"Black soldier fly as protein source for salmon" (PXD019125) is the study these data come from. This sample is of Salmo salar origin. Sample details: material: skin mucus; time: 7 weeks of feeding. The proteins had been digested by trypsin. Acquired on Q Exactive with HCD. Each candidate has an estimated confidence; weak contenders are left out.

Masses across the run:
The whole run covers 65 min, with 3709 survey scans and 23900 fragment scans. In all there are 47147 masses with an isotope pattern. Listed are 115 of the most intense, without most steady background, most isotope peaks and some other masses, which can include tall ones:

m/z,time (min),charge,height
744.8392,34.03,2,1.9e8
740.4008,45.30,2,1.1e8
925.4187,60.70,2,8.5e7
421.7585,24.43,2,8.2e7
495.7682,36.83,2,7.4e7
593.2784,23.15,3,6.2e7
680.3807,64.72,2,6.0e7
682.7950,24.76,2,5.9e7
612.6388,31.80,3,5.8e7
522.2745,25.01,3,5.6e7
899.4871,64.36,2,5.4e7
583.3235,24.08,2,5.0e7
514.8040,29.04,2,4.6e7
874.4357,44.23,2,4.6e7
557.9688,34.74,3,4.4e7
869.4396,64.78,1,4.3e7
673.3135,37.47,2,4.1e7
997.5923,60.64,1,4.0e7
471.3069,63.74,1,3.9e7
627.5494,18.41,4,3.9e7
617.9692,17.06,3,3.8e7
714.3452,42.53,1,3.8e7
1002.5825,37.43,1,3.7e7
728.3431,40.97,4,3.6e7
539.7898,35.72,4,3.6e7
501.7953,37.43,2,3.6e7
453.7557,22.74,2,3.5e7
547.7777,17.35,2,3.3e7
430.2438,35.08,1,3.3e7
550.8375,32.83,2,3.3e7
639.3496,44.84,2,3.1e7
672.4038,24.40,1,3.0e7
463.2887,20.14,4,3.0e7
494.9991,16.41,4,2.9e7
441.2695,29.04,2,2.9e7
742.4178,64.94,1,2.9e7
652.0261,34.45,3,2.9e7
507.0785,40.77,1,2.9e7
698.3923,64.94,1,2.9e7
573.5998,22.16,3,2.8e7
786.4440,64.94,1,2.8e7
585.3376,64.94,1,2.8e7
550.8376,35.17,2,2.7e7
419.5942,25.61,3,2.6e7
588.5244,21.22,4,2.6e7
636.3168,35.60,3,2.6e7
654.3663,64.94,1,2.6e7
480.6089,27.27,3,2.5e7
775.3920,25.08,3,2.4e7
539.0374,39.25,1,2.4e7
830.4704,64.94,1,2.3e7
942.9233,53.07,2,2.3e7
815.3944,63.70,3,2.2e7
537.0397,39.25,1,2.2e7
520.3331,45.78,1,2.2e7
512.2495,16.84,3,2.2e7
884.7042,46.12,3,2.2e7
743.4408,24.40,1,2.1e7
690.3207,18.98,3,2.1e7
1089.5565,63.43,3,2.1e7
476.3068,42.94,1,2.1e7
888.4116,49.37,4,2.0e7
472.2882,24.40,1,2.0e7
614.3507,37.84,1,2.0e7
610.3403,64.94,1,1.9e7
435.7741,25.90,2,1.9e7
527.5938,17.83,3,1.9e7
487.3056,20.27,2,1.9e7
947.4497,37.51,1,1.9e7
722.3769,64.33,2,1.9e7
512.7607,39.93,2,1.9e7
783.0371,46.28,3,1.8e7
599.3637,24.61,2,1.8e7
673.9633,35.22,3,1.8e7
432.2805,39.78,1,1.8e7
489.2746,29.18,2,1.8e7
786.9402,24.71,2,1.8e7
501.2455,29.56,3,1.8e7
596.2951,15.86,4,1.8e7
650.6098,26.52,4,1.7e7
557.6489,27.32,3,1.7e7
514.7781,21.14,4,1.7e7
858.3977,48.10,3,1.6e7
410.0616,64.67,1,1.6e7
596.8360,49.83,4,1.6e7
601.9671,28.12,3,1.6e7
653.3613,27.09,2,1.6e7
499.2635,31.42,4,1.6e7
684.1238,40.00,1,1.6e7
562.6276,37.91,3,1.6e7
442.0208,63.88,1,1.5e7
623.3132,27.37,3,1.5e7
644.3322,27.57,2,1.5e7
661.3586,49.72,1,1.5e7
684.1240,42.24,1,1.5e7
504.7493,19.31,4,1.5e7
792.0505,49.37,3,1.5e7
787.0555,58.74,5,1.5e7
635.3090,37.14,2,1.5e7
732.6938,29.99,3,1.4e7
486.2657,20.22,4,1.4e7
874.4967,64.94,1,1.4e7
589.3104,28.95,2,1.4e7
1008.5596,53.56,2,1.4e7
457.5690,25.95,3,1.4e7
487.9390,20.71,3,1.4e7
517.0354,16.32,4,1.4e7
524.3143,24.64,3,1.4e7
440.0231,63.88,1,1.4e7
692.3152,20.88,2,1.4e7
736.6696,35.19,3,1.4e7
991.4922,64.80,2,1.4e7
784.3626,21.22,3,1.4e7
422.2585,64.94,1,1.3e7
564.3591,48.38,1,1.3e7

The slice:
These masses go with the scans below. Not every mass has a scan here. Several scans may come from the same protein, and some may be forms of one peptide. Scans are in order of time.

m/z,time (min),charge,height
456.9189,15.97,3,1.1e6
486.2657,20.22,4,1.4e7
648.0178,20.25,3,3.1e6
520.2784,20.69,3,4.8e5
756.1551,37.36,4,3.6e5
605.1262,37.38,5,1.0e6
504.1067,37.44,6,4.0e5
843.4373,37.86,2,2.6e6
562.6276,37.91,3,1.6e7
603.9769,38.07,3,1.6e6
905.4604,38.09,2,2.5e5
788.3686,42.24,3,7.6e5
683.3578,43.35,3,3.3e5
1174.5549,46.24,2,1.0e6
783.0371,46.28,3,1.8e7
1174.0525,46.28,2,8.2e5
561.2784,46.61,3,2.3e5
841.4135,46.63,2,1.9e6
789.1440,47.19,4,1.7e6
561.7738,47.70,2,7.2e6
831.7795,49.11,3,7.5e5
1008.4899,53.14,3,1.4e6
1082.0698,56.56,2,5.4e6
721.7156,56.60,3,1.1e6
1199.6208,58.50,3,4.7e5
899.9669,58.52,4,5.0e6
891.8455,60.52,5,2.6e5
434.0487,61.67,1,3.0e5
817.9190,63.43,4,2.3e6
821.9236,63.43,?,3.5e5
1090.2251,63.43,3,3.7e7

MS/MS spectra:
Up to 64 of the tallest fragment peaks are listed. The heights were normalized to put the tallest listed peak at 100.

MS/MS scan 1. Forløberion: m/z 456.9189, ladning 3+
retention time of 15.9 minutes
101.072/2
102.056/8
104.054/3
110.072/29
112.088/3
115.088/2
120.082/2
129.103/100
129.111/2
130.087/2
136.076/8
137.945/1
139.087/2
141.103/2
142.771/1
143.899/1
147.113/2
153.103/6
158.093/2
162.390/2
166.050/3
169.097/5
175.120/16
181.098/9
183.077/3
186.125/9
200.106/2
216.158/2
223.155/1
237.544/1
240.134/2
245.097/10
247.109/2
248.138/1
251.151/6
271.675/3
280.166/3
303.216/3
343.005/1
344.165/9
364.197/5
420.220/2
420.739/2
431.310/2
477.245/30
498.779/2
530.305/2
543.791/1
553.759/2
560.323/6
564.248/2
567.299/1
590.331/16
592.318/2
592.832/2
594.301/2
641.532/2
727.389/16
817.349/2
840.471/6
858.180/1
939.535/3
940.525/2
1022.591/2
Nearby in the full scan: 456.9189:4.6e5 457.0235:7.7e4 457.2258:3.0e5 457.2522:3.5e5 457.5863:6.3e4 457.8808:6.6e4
Interpretation: GKPM(ox)VIHLGGTSR
Probability correct: 99%
Protein: Gelsolin (LOC106584171, A0A1S3PAL0)
Ion assignments:
104.054,imm M
110.072,imm H
112.088,imm R-NH3
158.093,y1-NH3
169.097,b2-NH3
175.120,y1
186.125,b2
344.165,internal-PM(ox)V
364.197,y7++
420.220,y4
420.739,y8++
477.245,y5
543.791,y10++
590.331,y6
592.318,y11++
727.389,y7
840.471,y8
939.535,y9

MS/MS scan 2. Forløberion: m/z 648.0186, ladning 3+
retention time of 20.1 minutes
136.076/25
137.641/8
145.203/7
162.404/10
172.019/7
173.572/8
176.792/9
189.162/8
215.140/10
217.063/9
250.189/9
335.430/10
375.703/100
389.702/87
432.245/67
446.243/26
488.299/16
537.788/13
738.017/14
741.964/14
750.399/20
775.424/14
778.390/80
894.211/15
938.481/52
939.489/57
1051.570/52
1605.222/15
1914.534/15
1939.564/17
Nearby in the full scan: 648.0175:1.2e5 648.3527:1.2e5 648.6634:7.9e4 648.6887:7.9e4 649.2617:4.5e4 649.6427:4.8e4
Interpretation: LGGREQHIIYTWQGRK
Probability correct: 90%
Protein: Gelsolin (LOC106584171, A0A1S3PAL0)
Ion assignments:
136.076,imm Y
389.702,b7++
446.243,b8++
488.299,y4
750.399,a7
775.424,y6
778.390,b7
938.481,y7
939.489,y7 M+1
1051.570,y8

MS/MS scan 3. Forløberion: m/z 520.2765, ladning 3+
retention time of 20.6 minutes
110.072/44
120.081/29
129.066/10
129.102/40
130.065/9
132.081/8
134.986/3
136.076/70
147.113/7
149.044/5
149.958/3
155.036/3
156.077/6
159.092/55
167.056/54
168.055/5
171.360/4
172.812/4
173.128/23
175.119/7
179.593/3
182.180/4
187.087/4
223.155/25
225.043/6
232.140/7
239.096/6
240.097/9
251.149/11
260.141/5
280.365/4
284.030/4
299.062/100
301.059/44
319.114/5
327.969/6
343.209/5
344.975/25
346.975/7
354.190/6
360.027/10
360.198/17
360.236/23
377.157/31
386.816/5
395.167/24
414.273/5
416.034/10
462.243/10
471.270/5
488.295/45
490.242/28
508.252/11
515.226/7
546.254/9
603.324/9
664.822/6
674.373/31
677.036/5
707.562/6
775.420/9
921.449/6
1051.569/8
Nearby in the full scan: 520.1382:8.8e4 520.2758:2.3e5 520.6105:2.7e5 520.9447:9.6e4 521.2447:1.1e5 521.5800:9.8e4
Against scan 2, the neutral mass is about 383.23 Da lighter. The peaks in common include scan 2's y4, y6 and y8. Moved by the same mass: that scan's b7 to 395.167 (b3 here).
Interpretation: EQHIIYTWQGRK
Probability correct: 99%
Protein: Gelsolin (LOC106584171, A0A1S3PAL0)
Ion assignments:
110.072,imm H
129.102,y1-H2O
136.076,imm Y
147.113,y1
159.092,imm W
223.155,internal-HI-CO
240.097,b2-H2O
251.149,internal-HI
343.209,y3-NH3
360.236,y3
377.157,b3-H2O
395.167,b3
471.270,y4-NH3
488.295,y4
490.242,b4-H2O
508.252,b4
603.324,b5-H2O
674.373,y5
775.420,y6
921.449,y7-NH3
1051.569,y8

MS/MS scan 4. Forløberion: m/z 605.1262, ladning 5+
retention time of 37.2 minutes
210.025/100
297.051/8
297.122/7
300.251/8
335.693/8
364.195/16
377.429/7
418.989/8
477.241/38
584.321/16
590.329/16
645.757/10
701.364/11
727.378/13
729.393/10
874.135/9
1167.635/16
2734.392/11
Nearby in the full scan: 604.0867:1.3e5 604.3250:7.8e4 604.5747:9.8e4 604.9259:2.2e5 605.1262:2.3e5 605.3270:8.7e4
Interpretation: VTQGQEPAHLMSLFKGKPMVIHLGGTSR via the M+2 peak
Probability correct: 60%
Protein: Gelsolin (LOC106584171, A0A1S3PAL0), if the peptide is right
Ion assignments:
364.195,y7++
477.241,y5
584.321,y11++
590.329,y6
727.378,y7
1167.635,y11

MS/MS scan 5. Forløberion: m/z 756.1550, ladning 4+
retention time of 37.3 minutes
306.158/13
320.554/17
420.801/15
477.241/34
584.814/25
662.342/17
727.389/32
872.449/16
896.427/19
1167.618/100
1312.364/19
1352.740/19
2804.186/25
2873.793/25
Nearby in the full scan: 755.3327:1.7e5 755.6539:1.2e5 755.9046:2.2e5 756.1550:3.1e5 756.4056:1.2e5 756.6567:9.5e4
Interpretation: VTQGQEPAHLMSLFKGKPMVIHLGGTSR via the M+2 peak
Probability correct: 60%
Protein: Gelsolin (LOC106584171, A0A1S3PAL0), if the peptide is right
Ion assignments:
306.158,internal-PAH
477.241,y5
727.389,y7
1167.618,y11
1352.740,y13

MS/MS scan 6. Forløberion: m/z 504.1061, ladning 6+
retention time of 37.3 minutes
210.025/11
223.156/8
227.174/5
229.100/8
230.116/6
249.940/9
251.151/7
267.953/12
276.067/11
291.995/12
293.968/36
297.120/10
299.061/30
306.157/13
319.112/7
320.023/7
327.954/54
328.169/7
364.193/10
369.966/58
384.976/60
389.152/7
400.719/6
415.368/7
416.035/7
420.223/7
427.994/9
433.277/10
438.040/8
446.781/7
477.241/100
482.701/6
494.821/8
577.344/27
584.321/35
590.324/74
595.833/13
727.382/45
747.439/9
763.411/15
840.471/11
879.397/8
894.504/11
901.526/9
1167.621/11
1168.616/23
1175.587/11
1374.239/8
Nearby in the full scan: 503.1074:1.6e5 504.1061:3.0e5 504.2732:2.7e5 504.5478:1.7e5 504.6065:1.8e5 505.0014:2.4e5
Compared with scan 1, this peptide measures about 1650.86 Da heavier. Recurring here: scan 1's y4, y5, y6, y7, y7++ and y8.
Interpretation: VTQGQEPAHLMSLFKGKPMVIHLGGTSR
Probability correct: 60%
Protein: Gelsolin (LOC106584171, A0A1S3PAL0), if the peptide is right
Ion assignments:
230.116,y5-H2O++
306.157,internal-PAH
328.169,internal-PMV
364.193,y7++
420.223,y4
477.241,y5
584.321,y11++
590.324,y6
727.382,y7
840.471,y8
1167.621,y11

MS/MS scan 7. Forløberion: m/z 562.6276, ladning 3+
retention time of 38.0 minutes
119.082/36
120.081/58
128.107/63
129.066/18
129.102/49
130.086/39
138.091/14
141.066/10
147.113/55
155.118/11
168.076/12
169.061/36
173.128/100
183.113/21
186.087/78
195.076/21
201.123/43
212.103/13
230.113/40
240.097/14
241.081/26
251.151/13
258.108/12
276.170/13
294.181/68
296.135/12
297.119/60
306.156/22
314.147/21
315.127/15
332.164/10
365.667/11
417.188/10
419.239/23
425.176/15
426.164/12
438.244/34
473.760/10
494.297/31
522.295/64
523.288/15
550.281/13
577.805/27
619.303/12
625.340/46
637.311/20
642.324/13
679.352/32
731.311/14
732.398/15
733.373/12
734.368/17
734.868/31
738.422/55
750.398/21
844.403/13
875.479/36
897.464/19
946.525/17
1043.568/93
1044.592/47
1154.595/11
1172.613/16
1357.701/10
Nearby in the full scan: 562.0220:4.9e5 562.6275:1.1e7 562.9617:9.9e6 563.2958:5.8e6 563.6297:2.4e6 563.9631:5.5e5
Interpretation: VTQGQEPAHLMSLFK
Probability correct: 99%
Protein: Gelsolin (LOC106584171, A0A1S3PAL0)
Ion assignments:
120.081,imm F
129.102,y1-H2O
130.086,y1-NH3
147.113,y1
173.128,a2
183.113,b2-H2O
186.087,internal-QG
201.123,b2
212.103,internal-TQ-H2O
230.113,internal-TQ
240.097,internal-QE-H2O
251.151,internal-HL
258.108,internal-QE
276.170,y2-H2O
294.181,y2
306.156,internal-PAH
314.147,internal-QGQ
332.164,internal-LMS
419.239,internal-PAHL
438.244,y7++
473.760,y8++
494.297,y4
522.295,y9++
550.281,internal-PAHLM
577.805,y10-H2O++
625.340,y5
637.311,internal-PAHLMS
642.324,y11-NH3++
679.352,y12++
734.368,y13-H2O++
734.868,y13-NH3++
738.422,y6
875.479,y7
946.525,y8
1043.568,y9
1154.595,y10-H2O
1172.613,y10
1357.701,y12

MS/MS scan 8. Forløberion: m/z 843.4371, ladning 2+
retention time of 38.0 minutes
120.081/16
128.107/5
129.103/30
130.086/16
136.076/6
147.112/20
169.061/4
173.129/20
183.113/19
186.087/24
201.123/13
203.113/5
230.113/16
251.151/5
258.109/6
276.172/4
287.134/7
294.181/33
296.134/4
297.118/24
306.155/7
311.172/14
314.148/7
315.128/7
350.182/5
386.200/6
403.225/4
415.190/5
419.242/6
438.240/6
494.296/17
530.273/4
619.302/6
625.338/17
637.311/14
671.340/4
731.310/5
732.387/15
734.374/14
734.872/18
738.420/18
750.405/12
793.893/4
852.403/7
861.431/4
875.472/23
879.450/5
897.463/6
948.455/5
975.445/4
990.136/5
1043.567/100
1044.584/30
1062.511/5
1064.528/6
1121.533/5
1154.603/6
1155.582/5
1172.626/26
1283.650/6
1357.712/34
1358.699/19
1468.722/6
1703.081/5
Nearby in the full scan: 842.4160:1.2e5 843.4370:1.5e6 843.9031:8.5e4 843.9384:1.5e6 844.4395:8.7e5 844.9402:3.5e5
Same neutral mass as scan 7, in a different charge state and at about the same time. Shared peaks include that scan's y4, y5, y6, y7, y7++, y9, y10 and y12.
Interpretation: VTQGQEPAHLMSLFK
Probability correct: 99%
Protein: Gelsolin (LOC106584171, A0A1S3PAL0)
Ion assignments:
120.081,imm F
129.103,y1-H2O
130.086,y1-NH3
147.112,y1
173.129,a2
183.113,b2-H2O
186.087,internal-QG
201.123,b2
230.113,internal-TQ
251.151,internal-HL
258.109,internal-QE
276.172,y2-H2O
287.134,internal-TQG
294.181,y2
297.118,internal-GQE-H2O
306.155,internal-PAH
311.172,b3-H2O
314.148,internal-QGQ
315.128,internal-GQE
386.200,b4
415.190,internal-TQGQ
419.242,internal-PAHL
438.240,y7++
494.296,y4
625.338,y5
637.311,internal-PAHLMS
734.374,y13-H2O++
734.872,y13-NH3++
738.420,y6
793.893,y14++
875.472,y7
948.455,b9
1043.567,y9
1154.603,y10-H2O
1155.582,y10-NH3
1172.626,y10
1283.650,y11-NH3
1357.712,y12
1468.722,y13-NH3

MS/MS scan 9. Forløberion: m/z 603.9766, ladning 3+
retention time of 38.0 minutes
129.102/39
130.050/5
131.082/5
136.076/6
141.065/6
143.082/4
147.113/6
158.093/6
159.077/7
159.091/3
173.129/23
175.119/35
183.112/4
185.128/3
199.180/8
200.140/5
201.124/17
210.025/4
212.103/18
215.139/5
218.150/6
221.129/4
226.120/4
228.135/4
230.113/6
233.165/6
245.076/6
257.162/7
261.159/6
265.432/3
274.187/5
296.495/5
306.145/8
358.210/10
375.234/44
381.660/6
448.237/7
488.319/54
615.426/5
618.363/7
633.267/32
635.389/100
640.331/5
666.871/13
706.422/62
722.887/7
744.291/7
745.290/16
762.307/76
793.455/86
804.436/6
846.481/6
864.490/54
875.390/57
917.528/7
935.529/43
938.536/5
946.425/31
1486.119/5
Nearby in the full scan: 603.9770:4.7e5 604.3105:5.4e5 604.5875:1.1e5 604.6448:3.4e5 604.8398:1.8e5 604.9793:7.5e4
Interpretation: KC(cam)TQDELAASAFLTVR
Probability correct: 99%
Protein: Gelsolin (LOC106584171, A0A1S3PAL0)
Ion assignments:
131.082,internal-AS-CO
141.065,internal-AS-H2O
143.082,internal-AA
158.093,y1-NH3
159.077,internal-AS
173.129,internal-TV-CO
175.119,y1
183.112,internal-TV-H2O
185.128,internal-LA
201.124,internal-TV
212.103,internal-TQ-H2O
215.139,internal-LT
230.113,internal-TQ
233.165,internal-FL-CO
245.076,internal-DE
257.162,y2-NH3
261.159,internal-FL
274.187,y2
306.145,internal-SAF
358.210,y3-NH3
375.234,y3
381.660,b6++
488.319,y4
618.363,y5-NH3
633.267,b5
635.389,y5
706.422,y6
744.291,b6-H2O
745.290,b6-NH3
762.307,b6
793.455,y7
846.481,y8-H2O
864.490,y8
875.390,b7
917.528,y9-H2O
935.529,y9
946.425,b8

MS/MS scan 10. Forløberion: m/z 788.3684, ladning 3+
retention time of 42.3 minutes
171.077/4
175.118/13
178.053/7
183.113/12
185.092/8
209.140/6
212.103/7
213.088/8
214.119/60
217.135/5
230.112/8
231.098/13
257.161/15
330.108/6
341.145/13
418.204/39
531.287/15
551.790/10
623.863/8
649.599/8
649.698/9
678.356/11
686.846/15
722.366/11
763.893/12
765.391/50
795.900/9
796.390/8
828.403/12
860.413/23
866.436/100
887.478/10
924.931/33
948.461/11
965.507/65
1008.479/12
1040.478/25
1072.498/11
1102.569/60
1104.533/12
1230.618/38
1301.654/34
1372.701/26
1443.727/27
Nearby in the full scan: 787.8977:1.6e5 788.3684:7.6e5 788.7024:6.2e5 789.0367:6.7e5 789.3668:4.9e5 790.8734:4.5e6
Interpretation: GVGATEEEM(ox)AAAQHVTSFLGGER
Probability correct: 99%
Protein: Gelsolin (LOC106584171, A0A1S3PAL0)
Ion assignments:
175.118,y1
212.103,internal-GAT-H2O
213.088,internal-TE-H2O
214.119,b3
230.112,internal-GAT
231.098,internal-TE
418.204,y4
531.287,y5
551.790,y10++
678.356,y6
686.846,y13++
722.366,y14++
763.893,y15-CH4SO++
765.391,y7
795.900,y15++
860.413,y16++
866.436,y8
924.931,y17++
948.461,y9-NH3
965.507,y9
1102.569,y10
1230.618,y11
1301.654,y12
1372.701,y13
1443.727,y14

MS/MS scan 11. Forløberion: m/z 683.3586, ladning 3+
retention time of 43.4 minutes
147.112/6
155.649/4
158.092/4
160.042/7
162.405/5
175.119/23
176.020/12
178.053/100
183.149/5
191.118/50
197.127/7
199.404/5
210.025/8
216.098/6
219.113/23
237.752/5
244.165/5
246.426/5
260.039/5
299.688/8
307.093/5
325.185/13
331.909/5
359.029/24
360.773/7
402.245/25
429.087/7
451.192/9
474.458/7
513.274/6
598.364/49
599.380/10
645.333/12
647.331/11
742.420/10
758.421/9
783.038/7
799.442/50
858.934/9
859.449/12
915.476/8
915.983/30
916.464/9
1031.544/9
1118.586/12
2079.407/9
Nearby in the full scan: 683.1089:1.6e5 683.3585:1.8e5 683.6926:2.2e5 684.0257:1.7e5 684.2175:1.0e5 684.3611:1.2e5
Interpretation: AFLTVRLDDSMGGSPVQVR
Probability correct: 99%
Protein: Gelsolin (LOC106584171, A0A1S3PAL0)
Ion assignments:
158.092,y1-NH3
175.119,y1
191.118,a2
197.127,internal-PV
219.113,b2
299.688,y5++
325.185,internal-PVQ
402.245,y3
598.364,y5
742.420,y7
799.442,y8
858.934,y16++
915.476,y17++
1031.544,b9
1118.586,b10

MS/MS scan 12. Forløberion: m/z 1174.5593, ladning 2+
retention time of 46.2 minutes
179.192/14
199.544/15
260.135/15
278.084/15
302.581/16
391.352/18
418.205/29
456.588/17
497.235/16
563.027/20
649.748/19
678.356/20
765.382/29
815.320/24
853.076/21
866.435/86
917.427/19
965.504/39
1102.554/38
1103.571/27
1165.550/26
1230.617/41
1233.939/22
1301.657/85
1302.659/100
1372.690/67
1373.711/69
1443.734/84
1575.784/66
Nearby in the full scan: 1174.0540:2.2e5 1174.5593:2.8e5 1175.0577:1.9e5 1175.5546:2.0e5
Interpretation: GVGATEEEMAAAQHVTSFLGGER via the M+1 peak
Probability correct: 90%
Protein: Gelsolin (LOC106584171, A0A1S3PAL0)
Ion assignments:
418.205,y4
497.235,b6-H2O
678.356,y6
765.382,y7
866.435,y8
965.504,y9
1102.554,y10
1165.550,parent-NH3++
1230.617,y11
1301.657,y12
1302.659,y12 M+1
1372.690,y13
1443.734,y14

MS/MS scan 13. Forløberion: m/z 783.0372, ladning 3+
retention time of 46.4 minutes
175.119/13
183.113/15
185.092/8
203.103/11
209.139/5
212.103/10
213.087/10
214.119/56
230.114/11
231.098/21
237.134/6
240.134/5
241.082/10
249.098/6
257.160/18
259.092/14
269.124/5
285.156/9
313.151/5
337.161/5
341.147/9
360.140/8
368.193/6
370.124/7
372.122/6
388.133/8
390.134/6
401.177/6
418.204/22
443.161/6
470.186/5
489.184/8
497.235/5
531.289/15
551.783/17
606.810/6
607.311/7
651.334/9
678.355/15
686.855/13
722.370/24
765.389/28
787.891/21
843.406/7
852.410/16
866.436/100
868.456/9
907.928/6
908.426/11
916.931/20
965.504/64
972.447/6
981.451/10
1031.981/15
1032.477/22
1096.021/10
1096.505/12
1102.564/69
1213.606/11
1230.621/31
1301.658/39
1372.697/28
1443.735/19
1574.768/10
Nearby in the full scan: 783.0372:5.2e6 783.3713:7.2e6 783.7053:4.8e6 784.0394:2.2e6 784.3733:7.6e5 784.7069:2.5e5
Against scan 10, the neutral mass is about 15.99 Da lighter. The peaks in common include scan 10's y10, y10++, y11, y12, y13, y13++, y14 and y14++. Shifted by that mass, divided by the ion's charge: that scan's y15++ to 787.891, y16++ to 852.410, y17++ to 916.931.
Interpretation: GVGATEEEMAAAQHVTSFLGGER
Probability correct: 99%
Protein: Gelsolin (LOC106584171, A0A1S3PAL0)
Ion assignments:
175.119,y1
203.103,internal-TE-CO
209.139,internal-HV-CO
212.103,internal-GAT-H2O
213.087,internal-TE-H2O
214.119,b3
230.114,internal-GAT
231.098,internal-TE
237.134,internal-HV
241.082,internal-EE-H2O
257.160,a4
259.092,internal-EE
285.156,b4
337.161,internal-AQH
360.140,internal-TEE
368.193,b5-H2O
370.124,internal-EEE-H2O
372.122,internal-EEM-H2O
388.133,internal-EEE
390.134,internal-EEM
401.177,y4-NH3
418.204,y4
489.184,internal-TEEE
497.235,b6-H2O
531.289,y5
551.783,y10++
606.810,y11-H2O++
607.311,y11-H2O++ M+1
651.334,y12++
678.355,y6
686.855,y13++
722.370,y14++
765.389,y7
787.891,y15++
843.406,y16-H2O++
852.410,y16++
866.436,y8
907.928,y17-H2O++
908.426,y17-NH3++
916.931,y17++
965.504,y9
972.447,y18-H2O++
981.451,y18++
1031.981,y19++
1032.477,y19++ M+1
1102.564,y10
1213.606,y11-NH3
1230.621,y11
1301.658,y12
1372.697,y13
1443.735,y14
1574.768,y15

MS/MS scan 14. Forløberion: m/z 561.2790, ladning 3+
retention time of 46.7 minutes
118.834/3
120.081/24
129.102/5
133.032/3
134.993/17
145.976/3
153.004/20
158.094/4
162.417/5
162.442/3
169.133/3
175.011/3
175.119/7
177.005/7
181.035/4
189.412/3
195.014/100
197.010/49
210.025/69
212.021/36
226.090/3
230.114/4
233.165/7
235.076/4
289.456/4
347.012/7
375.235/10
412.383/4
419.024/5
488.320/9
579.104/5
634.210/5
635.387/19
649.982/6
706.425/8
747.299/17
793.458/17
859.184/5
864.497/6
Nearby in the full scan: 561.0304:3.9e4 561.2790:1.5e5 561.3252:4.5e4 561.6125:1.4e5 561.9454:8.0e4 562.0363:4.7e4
Compared with scan 9, this peptide measures about 128.09 Da lighter. Recurring here: scan 9's y1, y3, y4, y5, y6, y7 and y8. Shifted by that mass: scan 9's b6 to 634.210 (b5 here), b7 to 747.299 (b6 here).
Interpretation: C(cam)TQDELAASAFLTVR
Probability correct: 99%
Protein: Gelsolin (LOC106584171, A0A1S3PAL0)
Ion assignments:
120.081,imm F
158.094,y1-NH3
175.119,y1
230.114,internal-AAS
375.235,y3
488.320,y4
634.210,b5
635.387,y5
706.425,y6
747.299,b6
793.458,y7
864.497,y8

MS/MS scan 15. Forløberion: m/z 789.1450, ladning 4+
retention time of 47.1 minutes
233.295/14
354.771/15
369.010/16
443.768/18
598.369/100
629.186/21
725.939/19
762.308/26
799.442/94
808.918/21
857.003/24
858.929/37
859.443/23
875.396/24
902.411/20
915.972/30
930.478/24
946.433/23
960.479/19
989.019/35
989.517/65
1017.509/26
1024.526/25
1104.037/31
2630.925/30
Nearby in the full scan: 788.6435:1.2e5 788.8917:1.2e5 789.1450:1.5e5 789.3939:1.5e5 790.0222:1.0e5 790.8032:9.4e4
Interpretation: KC(cam)TQDELAASAFLTVRLDDSMGGSPVQVR via the M+2 peak
Probability correct: 90%
Protein: Gelsolin (LOC106584171, A0A1S3PAL0)
Ion assignments:
598.369,y5
762.308,b6
799.442,y8
858.929,y16++
875.396,b7
930.478,y9
946.433,b8
989.019,y18++
989.517,y18++ M+1
1017.509,y10
1024.526,y19++

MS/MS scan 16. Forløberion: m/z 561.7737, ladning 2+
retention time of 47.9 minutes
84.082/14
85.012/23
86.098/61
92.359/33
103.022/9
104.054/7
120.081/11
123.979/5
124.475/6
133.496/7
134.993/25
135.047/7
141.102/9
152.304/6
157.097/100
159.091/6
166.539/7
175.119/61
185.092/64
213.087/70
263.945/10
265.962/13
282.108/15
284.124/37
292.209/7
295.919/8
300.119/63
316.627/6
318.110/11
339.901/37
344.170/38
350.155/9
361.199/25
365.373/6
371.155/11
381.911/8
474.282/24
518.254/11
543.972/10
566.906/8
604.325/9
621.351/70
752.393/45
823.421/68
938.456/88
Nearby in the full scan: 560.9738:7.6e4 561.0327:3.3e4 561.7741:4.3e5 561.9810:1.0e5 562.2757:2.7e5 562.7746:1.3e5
Interpretation: SPDAMFLWR
Probability correct: 99%
Protein: Gelsolin (LOC106584171, A0A1S3PAL0)
Ion assignments:
86.098,imm L/I
104.054,imm M
120.081,imm F
157.097,a2
159.091,imm W
175.119,y1
185.092,b2
213.087,internal-PD
282.108,b3-H2O
284.124,internal-PDA
300.119,b3
318.110,internal-DAM
344.170,y2-NH3
350.155,internal-AMF
361.199,y2
371.155,b4
474.282,y3
518.254,y8++
604.325,y4-NH3
621.351,y4
752.393,y5
823.421,y6
938.456,y7

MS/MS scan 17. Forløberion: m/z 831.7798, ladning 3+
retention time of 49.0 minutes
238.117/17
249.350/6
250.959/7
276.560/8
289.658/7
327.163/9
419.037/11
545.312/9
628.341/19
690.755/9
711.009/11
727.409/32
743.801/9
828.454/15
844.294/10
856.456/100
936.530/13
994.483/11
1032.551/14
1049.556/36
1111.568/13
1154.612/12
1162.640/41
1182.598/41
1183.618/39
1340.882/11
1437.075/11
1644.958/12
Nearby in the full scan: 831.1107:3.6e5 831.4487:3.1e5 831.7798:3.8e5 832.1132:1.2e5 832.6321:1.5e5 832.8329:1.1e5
Interpretation: ATRAVEVEPSAAFLNTNDVFVLK via the M+2 peak
Probability correct: 90%
Protein: Gelsolin (LOC106584171, A0A1S3PAL0)
Ion assignments:
327.163,internal-PSAA
628.341,b6
727.409,b7
828.454,a8
856.456,b8
1032.551,y9-NH3
1049.556,y9
1111.568,b11
1154.612,a12
1162.640,y10
1182.598,b12

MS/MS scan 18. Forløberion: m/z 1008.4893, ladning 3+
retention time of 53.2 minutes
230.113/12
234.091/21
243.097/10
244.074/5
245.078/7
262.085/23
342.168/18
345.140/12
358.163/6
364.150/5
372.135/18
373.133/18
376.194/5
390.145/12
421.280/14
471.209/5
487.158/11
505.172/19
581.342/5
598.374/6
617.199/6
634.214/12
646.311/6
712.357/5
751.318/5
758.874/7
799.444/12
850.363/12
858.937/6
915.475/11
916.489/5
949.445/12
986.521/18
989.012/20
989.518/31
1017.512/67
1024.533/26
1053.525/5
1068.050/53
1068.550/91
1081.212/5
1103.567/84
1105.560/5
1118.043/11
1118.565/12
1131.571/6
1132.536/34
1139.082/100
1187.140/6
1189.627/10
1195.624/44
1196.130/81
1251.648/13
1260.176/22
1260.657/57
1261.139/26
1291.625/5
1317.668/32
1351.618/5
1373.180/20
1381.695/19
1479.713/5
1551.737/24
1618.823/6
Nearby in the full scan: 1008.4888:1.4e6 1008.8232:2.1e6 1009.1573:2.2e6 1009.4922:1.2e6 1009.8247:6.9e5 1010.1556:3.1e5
Relative to scan 11, the neutral mass is about 975.39 Da heavier. The peaks in common include that scan's y5, y8, y16++ and y17++.
Interpretation: C(cam)TQDELAASAFLTVRLDDSMGGSPVQVR
Probability correct: 99%
Protein: Gelsolin (LOC106584171, A0A1S3PAL0)
Ion assignments:
230.113,internal-TQ
234.091,a2
244.074,b2-H2O
245.078,internal-DE
262.085,b2
345.140,internal-TQD
358.163,internal-DEL
372.135,b3-H2O
373.133,internal-QDE
390.145,b3
487.158,b4-H2O
505.172,b4
581.342,y5-NH3
598.374,y5
634.214,b5
758.874,y14++
799.444,y8
858.937,y16++
915.475,y17++
989.012,y18++
989.518,y18++ M+1
1017.512,y10
1024.533,y19++
1068.050,y20++
1068.550,y20++ M+1
1103.567,y21++
1132.536,y11
1139.082,y22++
1195.624,y23++
1196.130,y23++ M+1
1251.648,y24-NH3++
1317.668,y25++
1373.180,y26-NH3++
1381.695,y26++

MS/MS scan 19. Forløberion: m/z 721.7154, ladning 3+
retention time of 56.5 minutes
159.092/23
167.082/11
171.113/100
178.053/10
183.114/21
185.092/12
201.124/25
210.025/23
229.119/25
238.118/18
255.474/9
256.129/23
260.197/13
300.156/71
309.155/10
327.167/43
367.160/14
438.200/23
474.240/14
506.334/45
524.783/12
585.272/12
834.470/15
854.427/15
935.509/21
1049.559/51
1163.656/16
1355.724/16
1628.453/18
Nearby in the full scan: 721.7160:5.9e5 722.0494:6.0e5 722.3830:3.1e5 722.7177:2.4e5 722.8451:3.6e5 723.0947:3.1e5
Interpretation: AVEVEPSAAFLNTNDVFVLK
Probability correct: 90%
Protein: Gelsolin (LOC106584171, A0A1S3PAL0)
Ion assignments:
167.082,internal-PS-H2O
171.113,b2
185.092,internal-PS
201.124,internal-VE-CO
229.119,internal-VE
238.118,internal-PSA-H2O
256.129,internal-PSA
260.197,y2
300.156,b3
327.167,internal-PSAA
506.334,y4
834.470,y7
854.427,b9
1049.559,y9

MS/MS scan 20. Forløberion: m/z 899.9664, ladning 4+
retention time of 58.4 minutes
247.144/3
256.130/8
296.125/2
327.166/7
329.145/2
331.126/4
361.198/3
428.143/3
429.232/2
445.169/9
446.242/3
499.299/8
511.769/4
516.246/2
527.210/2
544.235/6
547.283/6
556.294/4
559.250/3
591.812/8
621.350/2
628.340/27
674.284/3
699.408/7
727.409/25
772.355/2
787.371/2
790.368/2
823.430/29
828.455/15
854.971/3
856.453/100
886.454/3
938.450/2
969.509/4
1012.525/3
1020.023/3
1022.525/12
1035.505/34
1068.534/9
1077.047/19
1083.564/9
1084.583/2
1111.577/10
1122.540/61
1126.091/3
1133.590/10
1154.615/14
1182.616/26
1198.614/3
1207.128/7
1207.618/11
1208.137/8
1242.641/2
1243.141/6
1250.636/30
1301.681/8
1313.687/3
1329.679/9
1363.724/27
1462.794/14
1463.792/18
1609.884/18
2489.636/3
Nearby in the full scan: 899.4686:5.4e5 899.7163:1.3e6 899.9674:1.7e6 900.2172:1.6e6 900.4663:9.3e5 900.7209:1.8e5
Interpretation: ATRAVEVEPSAAFLNTNDVFVLKSPDAMFLWR via the M+2 peak
Probability correct: 99%
Protein: Gelsolin (LOC106584171, A0A1S3PAL0)
Ion assignments:
247.144,internal-VF
256.130,internal-PSA
327.166,internal-PSAA
329.145,internal-NDV
331.126,internal-TND
361.198,y2
445.169,internal-NTND
446.242,internal-AFLN
499.299,b5
511.769,b10-H2O++
547.283,b11-H2O++
556.294,b11++
591.812,b12++
621.350,y4
628.340,b6
727.409,b7
823.430,y6
828.455,a8
854.971,y14++
856.453,b8
886.454,b17++
938.450,y7
969.509,y16++
1020.023,y17++
1022.525,b10-H2O
1035.505,y8
1068.534,y18-NH3++
1077.047,y18++
1111.577,b11
1122.540,y9
1133.590,y19++
1154.615,a12
1182.616,b12
1198.614,y20-NH3++
1207.128,y20++
1242.641,y21++
1243.141,y21++ M+1
1250.636,y10
1301.681,a13
1329.679,b13
1363.724,y11
1462.794,y12
1463.792,y12 M+1
1609.884,y13

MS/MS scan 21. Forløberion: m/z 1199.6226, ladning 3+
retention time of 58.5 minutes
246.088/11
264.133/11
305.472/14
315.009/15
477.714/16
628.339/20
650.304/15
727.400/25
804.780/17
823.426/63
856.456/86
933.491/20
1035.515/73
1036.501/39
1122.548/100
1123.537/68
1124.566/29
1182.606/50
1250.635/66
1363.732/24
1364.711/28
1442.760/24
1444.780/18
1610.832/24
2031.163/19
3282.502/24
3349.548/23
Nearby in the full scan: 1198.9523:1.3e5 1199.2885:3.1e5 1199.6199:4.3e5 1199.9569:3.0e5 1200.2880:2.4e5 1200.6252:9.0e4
Interpretation: ATRAVEVEPSAAFLNTNDVFVLKSPDAMFLWR via the M+2 peak
Probability correct: 85%
Protein: Gelsolin (LOC106584171, A0A1S3PAL0)
Ion assignments:
628.339,b6
727.400,b7
823.426,y6
856.456,b8
1035.515,y8
1122.548,y9
1124.566,y19-H2O++
1182.606,b12
1250.635,y10
1363.732,y11
1442.760,b14
1444.780,y12-H2O

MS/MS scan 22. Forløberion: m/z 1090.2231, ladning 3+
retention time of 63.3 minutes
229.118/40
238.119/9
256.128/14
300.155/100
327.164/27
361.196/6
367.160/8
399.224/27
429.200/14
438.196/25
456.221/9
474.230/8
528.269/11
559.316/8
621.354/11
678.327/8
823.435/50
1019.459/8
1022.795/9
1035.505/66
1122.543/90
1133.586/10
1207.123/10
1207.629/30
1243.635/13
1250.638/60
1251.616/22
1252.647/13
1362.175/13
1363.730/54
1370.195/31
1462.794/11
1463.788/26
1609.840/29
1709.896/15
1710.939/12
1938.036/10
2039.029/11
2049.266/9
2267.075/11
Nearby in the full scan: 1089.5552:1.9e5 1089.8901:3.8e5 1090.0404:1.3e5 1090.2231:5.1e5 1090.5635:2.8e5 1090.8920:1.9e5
Interpretation: AVEVEPSAAFLNTNDVFVLKSPDAMFLWR via the M+2 peak
Probability correct: 99%
Protein: Gelsolin (LOC106584171, A0A1S3PAL0)
Ion assignments:
229.118,internal-VE
238.119,internal-PSA-H2O
256.128,internal-PSA
300.155,b3
327.164,internal-PSAA
361.196,y2
399.224,b4
528.269,b5
621.354,y4
823.435,y6
1035.505,y8
1122.543,y9
1133.586,y19++
1207.123,y20++
1207.629,y20++ M+1
1250.638,y10
1363.730,y11
1370.195,y24++
1462.794,y12
1463.788,y12 M+1
1609.840,y13
2039.029,y17

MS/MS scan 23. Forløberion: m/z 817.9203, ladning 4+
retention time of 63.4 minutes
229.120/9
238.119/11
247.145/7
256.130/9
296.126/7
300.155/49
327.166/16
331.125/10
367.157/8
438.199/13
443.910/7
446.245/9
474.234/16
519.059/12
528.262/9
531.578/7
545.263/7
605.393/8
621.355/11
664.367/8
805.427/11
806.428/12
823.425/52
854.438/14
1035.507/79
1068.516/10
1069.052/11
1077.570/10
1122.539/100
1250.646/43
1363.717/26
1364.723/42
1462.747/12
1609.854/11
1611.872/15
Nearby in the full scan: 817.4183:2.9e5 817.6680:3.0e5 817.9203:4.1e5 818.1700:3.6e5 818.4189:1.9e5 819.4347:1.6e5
Interpretation: AVEVEPSAAFLNTNDVFVLKSPDAMFLWR via the M+2 peak
Probability correct: 85%
Protein: Gelsolin (LOC106584171, A0A1S3PAL0)
Ion assignments:
229.120,internal-VE
238.119,internal-PSA-H2O
247.145,internal-VF
256.130,internal-PSA
300.155,b3
327.166,internal-PSAA
331.125,internal-TND
474.234,internal-PSAAF
528.262,b5
621.355,y4
805.427,y13++
823.425,y6
1035.507,y8
1068.516,y18-NH3++
1122.539,y9
1250.646,y10
1363.717,y11
1364.723,y11 M+1
1609.854,y13

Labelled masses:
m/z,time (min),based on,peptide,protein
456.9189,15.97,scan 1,GKPM(ox)VIHLGGTSR,Gelsolin (A0A1S3PAL0)
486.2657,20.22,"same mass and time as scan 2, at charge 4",LGGREQHIIYTWQGRK,Gelsolin (A0A1S3PAL0)
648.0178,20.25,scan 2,LGGREQHIIYTWQGRK,Gelsolin (A0A1S3PAL0)
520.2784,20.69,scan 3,EQHIIYTWQGRK,Gelsolin (A0A1S3PAL0)
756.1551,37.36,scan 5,VTQGQEPAHLMSLFKGKPMVIHLGGTSR via the M+2 peak (uncertain),"Gelsolin (A0A1S3PAL0), if the peptide is right"
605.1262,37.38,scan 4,VTQGQEPAHLMSLFKGKPMVIHLGGTSR via the M+2 peak (uncertain),"Gelsolin (A0A1S3PAL0), if the peptide is right"
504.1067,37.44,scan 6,VTQGQEPAHLMSLFKGKPMVIHLGGTSR (uncertain),"Gelsolin (A0A1S3PAL0), if the peptide is right"
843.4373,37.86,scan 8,VTQGQEPAHLMSLFK,Gelsolin (A0A1S3PAL0)
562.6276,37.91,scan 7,VTQGQEPAHLMSLFK,Gelsolin (A0A1S3PAL0)
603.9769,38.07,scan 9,KC(cam)TQDELAASAFLTVR,Gelsolin (A0A1S3PAL0)
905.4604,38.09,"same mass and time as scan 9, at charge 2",KC(cam)TQDELAASAFLTVR,Gelsolin (A0A1S3PAL0)
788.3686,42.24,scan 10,GVGATEEEM(ox)AAAQHVTSFLGGER,Gelsolin (A0A1S3PAL0)
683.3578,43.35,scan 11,AFLTVRLDDSMGGSPVQVR,Gelsolin (A0A1S3PAL0)
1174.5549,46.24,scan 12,GVGATEEEMAAAQHVTSFLGGER via the M+1 peak,Gelsolin (A0A1S3PAL0)
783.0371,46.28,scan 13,GVGATEEEMAAAQHVTSFLGGER,Gelsolin (A0A1S3PAL0)
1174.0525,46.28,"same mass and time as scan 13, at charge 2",GVGATEEEMAAAQHVTSFLGGER,Gelsolin (A0A1S3PAL0)
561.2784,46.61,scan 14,C(cam)TQDELAASAFLTVR,Gelsolin (A0A1S3PAL0)
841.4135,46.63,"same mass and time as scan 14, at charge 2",C(cam)TQDELAASAFLTVR,Gelsolin (A0A1S3PAL0)
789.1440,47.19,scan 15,KC(cam)TQDELAASAFLTVRLDDSMGGSPVQVR via the M+2 peak,Gelsolin (A0A1S3PAL0)
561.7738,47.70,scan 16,SPDAMFLWR,Gelsolin (A0A1S3PAL0)
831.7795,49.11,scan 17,ATRAVEVEPSAAFLNTNDVFVLK via the M+2 peak,Gelsolin (A0A1S3PAL0)
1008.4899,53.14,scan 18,C(cam)TQDELAASAFLTVRLDDSMGGSPVQVR,Gelsolin (A0A1S3PAL0)
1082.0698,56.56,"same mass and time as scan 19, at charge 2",AVEVEPSAAFLNTNDVFVLK,Gelsolin (A0A1S3PAL0)
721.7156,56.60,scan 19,AVEVEPSAAFLNTNDVFVLK,Gelsolin (A0A1S3PAL0)
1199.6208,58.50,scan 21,ATRAVEVEPSAAFLNTNDVFVLKSPDAMFLWR via the M+2 peak,Gelsolin (A0A1S3PAL0)
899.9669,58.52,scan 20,ATRAVEVEPSAAFLNTNDVFVLKSPDAMFLWR via the M+2 peak,Gelsolin (A0A1S3PAL0)
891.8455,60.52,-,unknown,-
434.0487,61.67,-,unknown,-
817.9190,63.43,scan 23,AVEVEPSAAFLNTNDVFVLKSPDAMFLWR via the M+2 peak,Gelsolin (A0A1S3PAL0)
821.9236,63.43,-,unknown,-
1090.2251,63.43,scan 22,AVEVEPSAAFLNTNDVFVLKSPDAMFLWR via the M+2 peak,Gelsolin (A0A1S3PAL0)

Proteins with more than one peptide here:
- Scans 1, 2, 3, 7, 8, 9, 10, 11, 12, 13, 14, 15, 16, 17, 18, 19, 20, 21, 22 and 23: 15 peptides of Gelsolin (LOC106584171, A0A1S3PAL0). These scans cover residues 425-496 and 518-572 of its 720 residues. Scans 4, 5 and 6 may belong here too.